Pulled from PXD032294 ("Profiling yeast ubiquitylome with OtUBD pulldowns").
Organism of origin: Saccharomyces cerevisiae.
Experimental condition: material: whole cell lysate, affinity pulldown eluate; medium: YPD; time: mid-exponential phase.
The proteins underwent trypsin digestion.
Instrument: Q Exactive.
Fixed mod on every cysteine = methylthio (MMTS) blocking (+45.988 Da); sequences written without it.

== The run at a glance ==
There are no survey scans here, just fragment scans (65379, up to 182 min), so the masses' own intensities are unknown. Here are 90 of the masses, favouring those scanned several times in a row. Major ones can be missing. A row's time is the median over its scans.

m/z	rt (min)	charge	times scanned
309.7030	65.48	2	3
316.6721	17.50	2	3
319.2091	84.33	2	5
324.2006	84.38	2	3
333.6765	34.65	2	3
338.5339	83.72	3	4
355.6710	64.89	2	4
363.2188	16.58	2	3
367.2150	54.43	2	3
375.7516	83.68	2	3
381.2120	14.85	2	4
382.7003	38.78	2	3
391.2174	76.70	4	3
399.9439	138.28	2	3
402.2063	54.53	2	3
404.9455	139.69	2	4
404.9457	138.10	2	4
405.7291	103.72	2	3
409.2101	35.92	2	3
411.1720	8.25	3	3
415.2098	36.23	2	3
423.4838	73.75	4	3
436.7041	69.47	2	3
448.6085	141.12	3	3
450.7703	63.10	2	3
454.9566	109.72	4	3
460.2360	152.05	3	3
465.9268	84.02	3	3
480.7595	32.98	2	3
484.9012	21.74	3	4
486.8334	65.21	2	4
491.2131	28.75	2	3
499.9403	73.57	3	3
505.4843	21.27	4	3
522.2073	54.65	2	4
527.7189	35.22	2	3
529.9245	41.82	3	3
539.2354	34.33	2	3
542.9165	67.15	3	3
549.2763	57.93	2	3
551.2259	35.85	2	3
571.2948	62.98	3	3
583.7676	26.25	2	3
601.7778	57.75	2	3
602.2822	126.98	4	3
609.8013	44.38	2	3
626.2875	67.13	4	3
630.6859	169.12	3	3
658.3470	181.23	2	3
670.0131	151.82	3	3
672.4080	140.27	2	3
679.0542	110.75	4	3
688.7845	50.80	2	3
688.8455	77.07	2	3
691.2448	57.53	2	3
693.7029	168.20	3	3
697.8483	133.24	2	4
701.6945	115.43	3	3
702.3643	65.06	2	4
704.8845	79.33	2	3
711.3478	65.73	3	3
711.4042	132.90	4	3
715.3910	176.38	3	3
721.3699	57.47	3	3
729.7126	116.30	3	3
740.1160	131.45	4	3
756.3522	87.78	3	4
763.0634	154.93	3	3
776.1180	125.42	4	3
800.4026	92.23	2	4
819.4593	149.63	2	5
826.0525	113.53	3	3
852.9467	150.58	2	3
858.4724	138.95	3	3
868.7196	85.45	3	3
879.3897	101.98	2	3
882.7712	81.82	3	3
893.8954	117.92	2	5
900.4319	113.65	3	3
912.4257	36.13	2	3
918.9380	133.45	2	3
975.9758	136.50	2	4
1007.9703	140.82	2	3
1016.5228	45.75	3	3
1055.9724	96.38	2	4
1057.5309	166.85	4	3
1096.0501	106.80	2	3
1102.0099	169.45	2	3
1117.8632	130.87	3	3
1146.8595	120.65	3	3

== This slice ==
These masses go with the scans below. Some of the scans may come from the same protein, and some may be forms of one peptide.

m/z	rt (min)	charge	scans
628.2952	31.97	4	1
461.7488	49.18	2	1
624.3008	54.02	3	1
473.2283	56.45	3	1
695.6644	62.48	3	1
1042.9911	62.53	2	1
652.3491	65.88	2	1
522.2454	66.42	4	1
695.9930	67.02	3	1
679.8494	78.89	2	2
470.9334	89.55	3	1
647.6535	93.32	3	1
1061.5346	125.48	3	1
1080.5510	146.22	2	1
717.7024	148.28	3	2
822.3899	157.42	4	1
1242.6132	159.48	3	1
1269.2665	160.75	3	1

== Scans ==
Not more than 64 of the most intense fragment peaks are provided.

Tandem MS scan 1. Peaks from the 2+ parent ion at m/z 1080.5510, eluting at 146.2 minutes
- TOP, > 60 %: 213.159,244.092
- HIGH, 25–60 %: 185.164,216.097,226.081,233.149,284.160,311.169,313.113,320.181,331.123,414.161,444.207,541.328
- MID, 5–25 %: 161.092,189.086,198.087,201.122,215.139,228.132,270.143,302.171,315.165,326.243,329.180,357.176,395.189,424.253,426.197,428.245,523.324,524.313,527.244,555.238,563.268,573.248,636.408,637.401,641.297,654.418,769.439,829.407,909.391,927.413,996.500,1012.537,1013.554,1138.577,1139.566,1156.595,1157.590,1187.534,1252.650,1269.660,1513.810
Peptide call: VLINTLDNESGLQSINESTL
ID confidence: 0.99
From: Arrestin-related trafficking adapter 3 (ALY2, P47029)
Annotation:
ion	m/z
y2	233.149
y3	320.181
y5	563.268
b2	213.159
b3	326.243
b5	541.328
b6	654.418
b7	769.439
b9	1012.537
b11	1156.595
b12	1269.660
y2-18	215.139
y3-18	302.171
b5-18	523.324
b5-17	524.313
b6-18	636.408
b6-17	637.401
b11-18	1138.577
b11-17	1139.566
b12-17	1252.650
a2	185.164
internal INT-18	311.169
internal NES-18	313.113
internal SIN	315.165
internal INT	329.180
internal NES	331.123
internal INE	357.176
internal NTLD	444.207
b11 isotope	1157.590

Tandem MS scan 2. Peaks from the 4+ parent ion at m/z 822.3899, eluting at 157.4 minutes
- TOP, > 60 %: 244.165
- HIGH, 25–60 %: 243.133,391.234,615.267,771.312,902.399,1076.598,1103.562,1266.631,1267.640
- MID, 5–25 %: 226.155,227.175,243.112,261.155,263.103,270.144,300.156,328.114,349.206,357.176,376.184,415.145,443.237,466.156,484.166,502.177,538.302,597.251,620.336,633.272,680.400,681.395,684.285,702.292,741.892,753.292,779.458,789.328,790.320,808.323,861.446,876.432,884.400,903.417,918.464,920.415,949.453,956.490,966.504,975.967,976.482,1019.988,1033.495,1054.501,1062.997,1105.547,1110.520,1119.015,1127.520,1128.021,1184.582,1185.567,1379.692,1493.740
Peptide call: ETDSSISSILESSDDNINLYHNSNIFFPK
ID confidence: 0.99
From: Arrestin-related trafficking adapter 3 (ALY2, P47029)
Annotation:
ion	m/z
y2	244.165
y3	391.234
y4	538.302
y8	966.504
y9	1103.562
y10	1266.631
y11	1379.692
y12	1493.740
y15(2+)	918.464
y16(2+)	975.967
y18(2+)	1062.997
y19(2+)	1127.520
b6	633.272
b9	920.415
b10	1033.495
y2-18	226.155
y18-17(2+)	1054.501
y19-17(2+)	1119.015
b3-18	328.114
b4-18	415.145
b5-18	502.177
b6-18	615.267
b7-18	702.292
b8-18	789.328
b9-18	902.399
internal IL	227.175
internal LE	243.133
y19(2+) isotope	1128.021
y10 isotope	1267.640

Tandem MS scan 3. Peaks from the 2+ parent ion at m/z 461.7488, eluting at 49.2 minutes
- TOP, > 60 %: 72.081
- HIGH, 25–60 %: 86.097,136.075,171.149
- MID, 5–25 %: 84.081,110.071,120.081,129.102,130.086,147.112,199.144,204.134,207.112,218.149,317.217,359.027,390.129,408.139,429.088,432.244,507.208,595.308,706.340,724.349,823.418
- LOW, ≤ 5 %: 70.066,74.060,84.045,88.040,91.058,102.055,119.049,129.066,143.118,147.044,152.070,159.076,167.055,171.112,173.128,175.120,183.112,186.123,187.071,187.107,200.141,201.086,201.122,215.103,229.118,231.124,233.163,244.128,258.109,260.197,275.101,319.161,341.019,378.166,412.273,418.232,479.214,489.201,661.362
Peptide call: VVEYDVAK
ID confidence: 0.99
From: GTP-binding protein YPT1 (YPT1, P01123)
Annotation:
ion	m/z
y1	147.112
y2	218.149
y3	317.217
y4	432.244
y5	595.308
y6	724.349
y7	823.418
b2	199.144
y1-18	129.102
y1-17	130.086
y2-18	200.141
y2-17	201.122
y6-18	706.340
a2	171.149
internal VA-28	143.118
internal VA	171.112
internal DV-28	187.107
internal DV	215.103
internal VE	229.118
internal YDV	378.166
internal EYD-18	390.129
internal EYD	408.139
internal VEYD	507.208
immonium V	72.081
immonium E-18	84.045
immonium K-17	84.081
immonium D	88.040
immonium E	102.055
immonium Y	136.075

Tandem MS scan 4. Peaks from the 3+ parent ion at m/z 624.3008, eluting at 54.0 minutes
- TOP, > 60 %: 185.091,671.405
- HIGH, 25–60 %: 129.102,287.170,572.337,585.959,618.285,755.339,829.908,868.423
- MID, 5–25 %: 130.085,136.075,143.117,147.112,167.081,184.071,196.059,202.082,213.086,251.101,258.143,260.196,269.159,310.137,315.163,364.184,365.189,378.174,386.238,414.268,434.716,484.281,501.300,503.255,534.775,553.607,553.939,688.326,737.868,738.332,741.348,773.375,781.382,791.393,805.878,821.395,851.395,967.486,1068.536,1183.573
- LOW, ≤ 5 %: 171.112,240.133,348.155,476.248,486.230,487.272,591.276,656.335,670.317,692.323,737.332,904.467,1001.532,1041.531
Peptide call: DPPSYKDTVLHDNNQK
ID confidence: 0.99
From: Arrestin-related trafficking adapter 3 (ALY2, P47029)
Annotation:
ion	m/z
y1	147.112
y4	503.255
y5	618.285
y6	755.339
y6(2+)	378.174
y7	868.423
y7(2+)	434.716
y8	967.486
y9	1068.536
y9(2+)	534.775
y10	1183.573
y11(2+)	656.335
y12(2+)	737.868
y13(2+)	781.382
y14(2+)	829.908
y14(3+)	553.607
y15(3+)	585.959
b2	213.086
b3	310.137
b6	688.326
y1-18	129.102
y1-17	130.085
y2-17	258.143
y4-17	486.230
y6-18	737.332
y7-17	851.395
y14-17(2+)	821.395
b6-18	670.317
a2	185.091
internal SY	251.101
internal PSY	348.155
internal PSYK	476.248
internal PSYKD	591.276
internal PSYKDT	692.323
immonium Y	136.075
y14(3+) isotope	553.939

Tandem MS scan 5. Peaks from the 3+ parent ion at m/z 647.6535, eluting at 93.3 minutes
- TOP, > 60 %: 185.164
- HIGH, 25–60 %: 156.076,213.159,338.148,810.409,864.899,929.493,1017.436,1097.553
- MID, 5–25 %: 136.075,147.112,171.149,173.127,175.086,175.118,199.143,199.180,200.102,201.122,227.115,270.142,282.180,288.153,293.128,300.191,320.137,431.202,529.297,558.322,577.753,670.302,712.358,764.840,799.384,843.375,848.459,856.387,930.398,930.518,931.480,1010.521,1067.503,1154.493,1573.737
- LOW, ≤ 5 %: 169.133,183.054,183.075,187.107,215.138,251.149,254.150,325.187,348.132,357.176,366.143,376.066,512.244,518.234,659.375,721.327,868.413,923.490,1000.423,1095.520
Peptide call: VLSLSSSLHSSPNNSGFAH
ID confidence: 0.99
From: Arrestin-related trafficking adapter 3 (ALY2, P47029)
Annotation:
ion	m/z
y1	156.076
y2	227.115
y4	431.202
y5	518.234
y8	843.375
y9	930.398
y10	1017.436
y11	1154.493
y11(2+)	577.753
y14(2+)	721.327
y15(2+)	764.840
y17(2+)	864.899
b2	213.159
b3	300.191
b14(2+)	712.358
y17-17(2+)	856.387
b3-18	282.180
a2	185.164
internal LS-28	173.127
internal LS	201.122
internal LH	251.149
internal SLS-18	270.142
internal SLS	288.153

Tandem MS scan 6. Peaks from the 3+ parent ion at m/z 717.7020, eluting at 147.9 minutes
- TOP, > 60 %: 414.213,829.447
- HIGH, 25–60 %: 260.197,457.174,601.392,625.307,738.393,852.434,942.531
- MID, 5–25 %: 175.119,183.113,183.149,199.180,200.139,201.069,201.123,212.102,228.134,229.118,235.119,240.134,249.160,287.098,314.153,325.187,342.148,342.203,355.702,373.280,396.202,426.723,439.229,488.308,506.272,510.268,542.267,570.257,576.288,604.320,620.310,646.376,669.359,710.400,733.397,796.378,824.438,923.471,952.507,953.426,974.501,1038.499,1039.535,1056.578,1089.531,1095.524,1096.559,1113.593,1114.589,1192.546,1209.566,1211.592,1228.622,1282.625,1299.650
Peptide call: no confident match

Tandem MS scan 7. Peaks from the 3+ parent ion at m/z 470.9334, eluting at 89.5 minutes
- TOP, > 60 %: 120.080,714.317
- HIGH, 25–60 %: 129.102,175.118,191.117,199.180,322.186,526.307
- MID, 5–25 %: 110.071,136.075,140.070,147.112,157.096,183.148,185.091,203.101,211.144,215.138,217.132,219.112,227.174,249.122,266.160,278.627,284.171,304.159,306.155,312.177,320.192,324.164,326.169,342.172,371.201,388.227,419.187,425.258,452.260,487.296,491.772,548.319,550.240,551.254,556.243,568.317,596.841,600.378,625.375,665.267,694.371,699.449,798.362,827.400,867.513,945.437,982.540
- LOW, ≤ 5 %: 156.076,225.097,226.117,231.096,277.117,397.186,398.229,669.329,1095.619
Peptide call: FAPLDK(+114.04)VTLHR
ID confidence: 0.90
From: Arrestin-related trafficking adapter 3 (ALY2, P47029) (or a close relative)
Annotation:
ion	m/z
y1	175.118
y2	312.177
y3	425.258
y4	526.307
y5	625.375
y6	867.513
y7	982.540
y7(2+)	491.772
y8	1095.619
y8(2+)	548.319
y9(2+)	596.841
y9(3+)	398.229
b2	219.112
a2	191.117
internal PLD	326.169
immonium H	110.071
immonium F	120.080

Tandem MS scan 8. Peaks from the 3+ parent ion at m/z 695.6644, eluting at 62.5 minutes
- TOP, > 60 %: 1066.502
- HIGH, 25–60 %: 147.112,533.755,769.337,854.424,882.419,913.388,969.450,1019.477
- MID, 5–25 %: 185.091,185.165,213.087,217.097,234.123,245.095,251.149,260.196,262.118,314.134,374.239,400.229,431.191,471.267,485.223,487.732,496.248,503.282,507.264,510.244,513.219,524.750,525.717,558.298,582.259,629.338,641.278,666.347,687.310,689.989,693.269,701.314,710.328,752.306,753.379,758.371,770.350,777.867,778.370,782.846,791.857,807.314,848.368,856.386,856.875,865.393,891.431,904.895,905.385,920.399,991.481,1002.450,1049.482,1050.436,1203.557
Peptide call: FNNHQQLHPDTSYENIK
ID confidence: 0.99
From: Arrestin-related trafficking adapter 3 (ALY2, P47029)
Annotation:
ion	m/z
y1	147.112
y2	260.196
y3	374.239
y4	503.282
y5	666.347
y6	753.379
y7	854.424
y8	969.450
y8(2+)	485.223
y9	1066.502
y9(2+)	533.755
y10	1203.557
b2	262.118
b4	513.219
b5	641.278
b6	769.337
b7	882.419
b8	1019.477
b8(2+)	510.244
b12(2+)	710.328
b13(2+)	791.857
b15(2+)	913.388
y9-17	1049.482
y9-18(2+)	524.750
y13-17(2+)	778.370
b2-17	245.095
b6-17	752.306
b7-17	865.393
b8-17	1002.450
b12-18(2+)	701.314
b13-18(2+)	782.846
a2	234.123
a8	991.481
prec-17(3+)	689.989
internal PD-28	185.091
internal PD	213.087
internal LH	251.149
internal PDT	314.134
internal HQQL	507.264
internal PDTSYE	693.269

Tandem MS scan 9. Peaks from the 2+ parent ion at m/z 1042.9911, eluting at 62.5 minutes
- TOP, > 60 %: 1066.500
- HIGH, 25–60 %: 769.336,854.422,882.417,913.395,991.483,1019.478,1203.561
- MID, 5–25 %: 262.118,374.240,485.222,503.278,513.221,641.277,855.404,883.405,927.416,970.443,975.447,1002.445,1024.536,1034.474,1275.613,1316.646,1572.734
Same neutral mass as scan 8, at another charge and at about the same time. Recurring here: that scan's b8, b15(2+), y3, y4, y7, y8(2+), y9 and y10.
Peptide call: FNNHQQLHPDTSYENIK
ID confidence: 0.99
From: Arrestin-related trafficking adapter 3 (ALY2, P47029)
Annotation:
ion	m/z
y3	374.240
y4	503.278
y7	854.422
y8(2+)	485.222
y9	1066.500
y10	1203.561
y11	1316.646
y14(2+)	855.404
b2	262.118
b4	513.221
b5	641.277
b6	769.336
b7	882.417
b8	1019.478
b15(2+)	913.395
b8-17	1002.445
a8	991.483
prec-17(2+)	1034.474

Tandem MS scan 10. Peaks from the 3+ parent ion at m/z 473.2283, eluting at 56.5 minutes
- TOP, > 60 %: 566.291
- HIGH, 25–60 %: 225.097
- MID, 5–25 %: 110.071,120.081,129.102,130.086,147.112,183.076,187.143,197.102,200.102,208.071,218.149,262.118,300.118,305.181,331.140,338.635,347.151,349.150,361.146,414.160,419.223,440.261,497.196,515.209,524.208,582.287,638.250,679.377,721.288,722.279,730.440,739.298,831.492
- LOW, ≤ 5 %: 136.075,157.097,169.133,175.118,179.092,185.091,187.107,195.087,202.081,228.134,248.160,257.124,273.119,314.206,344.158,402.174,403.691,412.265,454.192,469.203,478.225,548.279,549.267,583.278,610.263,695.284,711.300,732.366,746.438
Peptide call: SHPSDNTIFNSAK
ID confidence: 0.99
From: Arrestin-related trafficking adapter 3 (ALY2, P47029)
Annotation:
ion	m/z
y1	147.112
y2	218.149
y3	305.181
y4	419.223
y5	566.291
y6	679.377
b2	225.097
b5	524.208
b6	638.250
b7	739.298
y1-18	129.102
y1-17	130.086
y5-18	548.279
y5-17	549.267
b7-18	721.288
b7-18(2+)	361.146
a2	197.102
a7	711.300
internal PS-28	157.097
internal PS	185.091
internal NS	202.081
internal FN	262.118
internal NSA	273.119
internal PSD	300.118
internal FNS-18	331.140
internal FNS	349.150
internal PSDN	414.160
internal PSDNT	515.209
immonium H	110.071
immonium F	120.081

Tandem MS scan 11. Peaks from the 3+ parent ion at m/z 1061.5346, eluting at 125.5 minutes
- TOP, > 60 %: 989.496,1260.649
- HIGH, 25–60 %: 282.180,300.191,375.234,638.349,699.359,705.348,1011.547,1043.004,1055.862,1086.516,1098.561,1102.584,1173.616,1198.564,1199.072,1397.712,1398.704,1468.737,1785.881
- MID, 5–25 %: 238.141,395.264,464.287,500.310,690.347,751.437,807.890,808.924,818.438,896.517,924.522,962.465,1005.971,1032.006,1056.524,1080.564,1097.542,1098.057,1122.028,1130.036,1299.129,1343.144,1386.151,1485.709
Against scan 5, the neutral mass is about 1241.64 Da heavier. The peaks in common include scan 5's b3. Shifted by that mass, divided by the ion's charge: scan 5's y1 to 1397.712 (y13 here), y2 to 1468.737 (y14 here), y11(2+) to 1198.564 (y23(2+) here), y17(2+) to 1485.709 (y29(2+) here).
Peptide call: VLSLSSSLHSSPNNSGFAHSALGNLSNESLR
ID confidence: 0.99
From: Arrestin-related trafficking adapter 3 (ALY2, P47029)
Annotation:
ion	m/z
y3	375.234
y6	705.348
y7	818.438
y9	989.496
y10	1102.584
y11	1173.616
y12	1260.649
y13	1397.712
y13(2+)	699.359
y14	1468.737
y20(2+)	1043.004
y21(2+)	1086.516
y22(2+)	1130.036
y23(2+)	1198.564
y29(2+)	1485.709
b3	300.191
b5	500.310
b9	924.522
b10	1011.547
b11	1098.561
b18	1785.881
b22(2+)	1097.542
y13-18(2+)	690.347
b3-18	282.180
b4-18	395.264
b11-18	1080.564
b21-18(2+)	1032.006
a9	896.517
prec-17(3+)	1055.862
y23(2+) isotope	1199.072
y13 isotope	1398.704

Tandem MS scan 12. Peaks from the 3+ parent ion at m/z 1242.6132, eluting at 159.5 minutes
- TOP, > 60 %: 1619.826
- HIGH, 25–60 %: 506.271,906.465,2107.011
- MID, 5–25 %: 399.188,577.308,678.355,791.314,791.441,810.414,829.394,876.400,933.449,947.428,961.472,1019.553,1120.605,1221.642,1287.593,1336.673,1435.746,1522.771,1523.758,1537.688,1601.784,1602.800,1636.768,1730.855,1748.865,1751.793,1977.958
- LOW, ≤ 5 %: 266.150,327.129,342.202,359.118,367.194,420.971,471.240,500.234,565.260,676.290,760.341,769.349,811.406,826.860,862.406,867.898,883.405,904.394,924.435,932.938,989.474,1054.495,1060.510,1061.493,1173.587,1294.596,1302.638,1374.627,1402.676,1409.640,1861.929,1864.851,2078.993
Peptide call: VNEDSFLRPNDSYVDLLEPSVDTTIDITAPYAR
ID confidence: 0.99
From: Arrestin-related trafficking adapter 3 (ALY2, P47029)
Annotation:
ion	m/z
y4	506.271
y5	577.308
y6	678.355
y7	791.441
y8	906.465
y9	1019.553
y10	1120.605
y11	1221.642
y12	1336.673
y13	1435.746
y14	1522.771
y15	1619.826
y15(2+)	810.414
y16	1748.865
y17	1861.929
b8	961.472
b11	1287.593
b12	1374.627
b13	1537.688
b13(2+)	769.349
b14	1636.768
b15	1751.793
b15(2+)	876.400
b16	1864.851
b16(2+)	932.938
b17	1977.958
b17(2+)	989.474
b18	2107.011
y15-17	1602.800
y16-18	1730.855
b13-18(2+)	760.341
b16-17(2+)	924.435
b23-18(2+)	1294.596
b29-18(2+)	1601.784
a18	2078.993
internal PND	327.129
internal DLL	342.202
internal NED	359.118
internal PSVD	399.188
internal PSVDT	500.234
internal PNDSYV	676.290

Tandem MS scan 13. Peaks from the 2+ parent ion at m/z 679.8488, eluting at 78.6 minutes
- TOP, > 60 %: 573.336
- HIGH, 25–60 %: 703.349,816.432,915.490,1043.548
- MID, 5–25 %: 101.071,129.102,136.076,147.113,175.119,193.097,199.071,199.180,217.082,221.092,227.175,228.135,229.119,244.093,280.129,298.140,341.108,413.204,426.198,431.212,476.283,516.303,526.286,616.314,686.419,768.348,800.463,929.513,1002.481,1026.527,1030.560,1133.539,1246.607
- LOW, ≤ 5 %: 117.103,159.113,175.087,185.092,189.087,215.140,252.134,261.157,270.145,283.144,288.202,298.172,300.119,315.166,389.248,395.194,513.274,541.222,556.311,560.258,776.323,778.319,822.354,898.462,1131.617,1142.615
Peptide call: ESVQDNLPSTIR
ID confidence: 0.99
From: Arrestin-related trafficking adapter 3 (ALY2, P47029)
Annotation:
ion	m/z
y1	175.119
y2	288.202
y3	389.248
y4	476.283
y5	573.336
y6	686.419
y7	800.463
y8	915.490
y9	1043.548
y10	1142.615
b2	217.082
y5-17	556.311
y8-17	898.462
y9-17	1026.527
y9-18(2+)	513.274
b2-18	199.071
b3-18	298.140
b4-18	426.198
b5-18	541.222
b7-18	768.348
a2	189.087
internal PS	185.092
internal TI	215.140
internal VQ	228.135
internal QD	244.093
internal SVQ	315.166
immonium Q	101.071

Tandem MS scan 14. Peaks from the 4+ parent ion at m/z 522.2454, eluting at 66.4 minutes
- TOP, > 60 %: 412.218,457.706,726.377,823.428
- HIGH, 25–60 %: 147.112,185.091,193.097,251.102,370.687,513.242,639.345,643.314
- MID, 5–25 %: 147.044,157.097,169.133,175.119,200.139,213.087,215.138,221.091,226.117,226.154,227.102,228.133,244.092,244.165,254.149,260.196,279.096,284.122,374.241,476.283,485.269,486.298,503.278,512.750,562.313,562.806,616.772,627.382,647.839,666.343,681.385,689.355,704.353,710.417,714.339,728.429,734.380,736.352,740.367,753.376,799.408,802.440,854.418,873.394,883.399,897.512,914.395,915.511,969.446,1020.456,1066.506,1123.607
Peptide call: FN(+0.98)NHQQLHPDTSYENIK
ID confidence: 0.45
Competing matches: FNN(+0.98)HQQLHPDTSYENIK (prob. 0.35); FNNHQQ(+0.98)LHPDTSYENIK (prob. 0.10); FNNHQ(+0.98)QLHPDTSYENIK (prob. 0.10)
The fragments leave the site open.
From: Arrestin-related trafficking adapter 3 (ALY2, P47029)
Annotation, assuming the first:
ion	m/z
y1	147.112
y2	260.196
y3	374.241
y4	503.278
y5	666.343
y6	753.376
y7	854.418
y8	969.446
y9	1066.506
b7	883.399
b8	1020.456
b10(2+)	616.772
y4-18	485.269
y6-17	736.352
y12-17(2+)	714.339

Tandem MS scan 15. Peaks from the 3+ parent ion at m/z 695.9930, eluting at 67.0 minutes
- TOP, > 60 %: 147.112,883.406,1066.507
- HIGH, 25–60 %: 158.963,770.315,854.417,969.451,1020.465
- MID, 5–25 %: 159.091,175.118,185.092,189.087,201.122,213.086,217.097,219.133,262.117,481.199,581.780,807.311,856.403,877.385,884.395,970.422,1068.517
Against scan 8, the neutral mass is about 0.99 Da heavier. Shared peaks include that scan's b2, y1, y7, y8 and y9. Moved by the same mass: scan 8's b6 to 770.315, b7 to 883.406, b8 to 1020.465.
Peptide call: FNN(+0.98)HQQLHPDTSYENIK
ID confidence: 0.55
Competing matches: FNNHQ(+0.98)QLHPDTSYENIK (prob. 0.15); FNNHQQ(+0.98)LHPDTSYENIK (prob. 0.10); other (prob. 0.20)
The fragments leave the site open.
From: Arrestin-related trafficking adapter 3 (ALY2, P47029)
Annotation, assuming the first:
ion	m/z
y1	147.112
y7	854.417
y8	969.451
y9	1066.507
b2	262.117
b6	770.315
b7	883.406
b8	1020.465
b16(2+)	970.422
internal PD-28	185.092
internal TS	189.087
internal PD	213.086

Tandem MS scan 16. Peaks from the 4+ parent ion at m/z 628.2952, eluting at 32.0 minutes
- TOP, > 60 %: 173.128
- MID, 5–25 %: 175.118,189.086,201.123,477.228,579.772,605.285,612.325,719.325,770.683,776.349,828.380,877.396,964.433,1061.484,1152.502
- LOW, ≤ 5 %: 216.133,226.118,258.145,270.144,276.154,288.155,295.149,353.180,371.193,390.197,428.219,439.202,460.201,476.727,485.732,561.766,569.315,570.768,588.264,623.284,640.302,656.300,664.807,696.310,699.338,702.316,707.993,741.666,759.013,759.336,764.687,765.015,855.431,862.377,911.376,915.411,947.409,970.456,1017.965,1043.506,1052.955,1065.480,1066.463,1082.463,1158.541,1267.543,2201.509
Peptide call: SLSTPQREESKDSTSTGNQSNEK
ID confidence: 0.99
From: Arrestin-related trafficking adapter 3 (ALY2, P47029)
Annotation:
ion	m/z
y2	276.154
y3	390.197
y4	477.228
y5	605.285
y6	719.325
y7	776.349
y8	877.396
y8(2+)	439.202
y9	964.433
y10	1065.480
y11	1152.502
y12	1267.543
y19(2+)	1061.484
y19(3+)	707.993
y20(3+)	741.666
y21(3+)	770.683
b2	201.123
b3	288.155
y2-18	258.145
y4-17	460.201
y5-17	588.264
y9-17	947.409
y19-17(2+)	1052.955
b3-18	270.144
b4-18	371.193
a2	173.128
internal ST	189.086
internal SK	216.133
internal PQ	226.118
internal PQREE	640.302

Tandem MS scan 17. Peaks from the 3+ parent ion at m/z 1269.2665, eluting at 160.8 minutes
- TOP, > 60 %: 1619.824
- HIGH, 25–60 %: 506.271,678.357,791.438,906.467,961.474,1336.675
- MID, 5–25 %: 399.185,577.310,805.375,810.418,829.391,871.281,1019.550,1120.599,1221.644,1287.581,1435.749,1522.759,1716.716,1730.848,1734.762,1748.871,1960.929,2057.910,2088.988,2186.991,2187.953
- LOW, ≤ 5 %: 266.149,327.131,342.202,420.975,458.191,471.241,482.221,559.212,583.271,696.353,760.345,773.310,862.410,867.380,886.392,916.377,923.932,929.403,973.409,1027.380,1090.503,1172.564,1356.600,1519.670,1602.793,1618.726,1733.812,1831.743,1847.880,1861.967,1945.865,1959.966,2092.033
Against scan 12, this peptide measures about 79.96 Da heavier. Shared peaks include scan 12's y11, y12, y13, y14, y15, y15(2+), y16 and y17. Moved by the same mass, divided by the ion's charge: scan 12's b14 to 1716.716, b15 to 1831.743, b15(2+) to 916.377, b17 to 2057.910, b18 to 2186.991.
Peptide call: VNEDSFLRPNDS(+79.97)YVDLLEPSVDTTIDITAPYAR
ID confidence: 0.99
From: Arrestin-related trafficking adapter 3 (ALY2, P47029)
Annotation:
ion	m/z
y4	506.271
y5	577.310
y6	678.357
y7	791.438
y8	906.467
y9	1019.550
y10	1120.599
y11	1221.644
y12	1336.675
y13	1435.749
y14	1522.759
y15	1619.824
y15(2+)	810.418
y16	1748.871
y17	1861.967
b4	458.191
b7	805.375
b8	961.474
b10	1172.564
b11	1287.581
b14	1716.716
b15	1831.743
b15(2+)	916.377
b17	2057.910
b18	2186.991
y15-17	1602.793
y16-18	1730.848
b12-98	1356.600
b13-98	1519.670
b13-98(2+)	760.345
b14-98	1618.726
b15-98(2+)	867.380
b16-98(2+)	923.932
b17-98	1959.966
b18-98	2088.988
internal PND	327.131
internal DLL	342.202
internal PSVD	399.185
internal DLLE	471.241

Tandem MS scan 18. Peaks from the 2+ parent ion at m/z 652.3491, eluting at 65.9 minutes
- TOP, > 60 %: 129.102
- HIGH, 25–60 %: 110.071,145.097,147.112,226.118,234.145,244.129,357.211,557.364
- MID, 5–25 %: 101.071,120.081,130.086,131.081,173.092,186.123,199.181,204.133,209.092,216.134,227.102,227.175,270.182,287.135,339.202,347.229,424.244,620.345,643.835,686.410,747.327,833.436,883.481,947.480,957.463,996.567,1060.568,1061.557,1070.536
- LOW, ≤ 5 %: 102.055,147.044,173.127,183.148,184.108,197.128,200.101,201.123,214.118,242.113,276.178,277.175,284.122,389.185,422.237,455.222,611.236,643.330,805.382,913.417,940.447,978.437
Peptide call: DKLNM(+15.99)EPLLSK
ID confidence: 0.99
From: Arrestin-related trafficking adapter 3 (ALY2, P47029)
Annotation:
ion	m/z
y1	147.112
y2	234.145
y3	347.229
y5	557.364
y6	686.410
y7	833.436
y8	947.480
y9	1060.568
b2	244.129
b3	357.211
b6	747.327
b8	957.463
b9	1070.536
y1-18	129.102
y1-17	130.086
y5-18(2+)	270.182
y8-64	883.481
y9-64	996.567
b2-18	226.118
b2-17	227.102
b3-18	339.202
b8-17	940.447
a2	216.134
prec-64(2+)	620.345
prec-17(2+)	643.835
internal LS-28	173.127
internal LL-28	199.181
internal LS	201.123
internal LL	227.175
immonium E	102.055

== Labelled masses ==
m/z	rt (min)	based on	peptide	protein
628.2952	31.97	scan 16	SLSTPQREESKDSTSTGNQSNEK	ALY2
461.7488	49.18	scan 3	VVEYDVAK	YPT1
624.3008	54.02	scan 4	DPPSYKDTVLHDNNQK	ALY2
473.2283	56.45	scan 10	SHPSDNTIFNSAK	ALY2
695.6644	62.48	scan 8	FNNHQQLHPDTSYENIK	ALY2
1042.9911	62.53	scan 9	FNNHQQLHPDTSYENIK	ALY2
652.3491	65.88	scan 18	DKLNM(+15.99)EPLLSK	ALY2
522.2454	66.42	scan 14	FN(+0.98)NHQQLHPDTSYENIK (site uncertain)	ALY2
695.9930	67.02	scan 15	FNN(+0.98)HQQLHPDTSYENIK (site uncertain)	ALY2
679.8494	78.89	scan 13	ESVQDNLPSTIR	ALY2
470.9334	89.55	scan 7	FAPLDK(+114.04)VTLHR	ALY2 (or a close relative)
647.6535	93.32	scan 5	VLSLSSSLHSSPNNSGFAH	ALY2
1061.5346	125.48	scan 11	VLSLSSSLHSSPNNSGFAHSALGNLSNESLR	ALY2
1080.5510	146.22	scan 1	VLINTLDNESGLQSINESTL	ALY2
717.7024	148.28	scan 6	unlabelled	-
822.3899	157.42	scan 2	ETDSSISSILESSDDNINLYHNSNIFFPK	ALY2
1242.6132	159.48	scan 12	VNEDSFLRPNDSYVDLLEPSVDTTIDITAPYAR	ALY2
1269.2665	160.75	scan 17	VNEDSFLRPNDS(+79.97)YVDLLEPSVDTTIDITAPYAR	ALY2

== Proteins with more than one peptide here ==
- Scans 1, 2, 4, 5, 7, 8, 9, 10, 11, 12, 13, 14, 15, 16, 17 and 18: 12 peptides of Arrestin-related trafficking adapter 3 (ALY2, P47029). These scans cover residues 387-397, 476-492, 549-577, 617-629, 699-714, 774-796, 801-831, 837-848, 902-912, 920-952 and 1027-1046 of its 1046 residues. 1 of the peptides could also come from a close relative.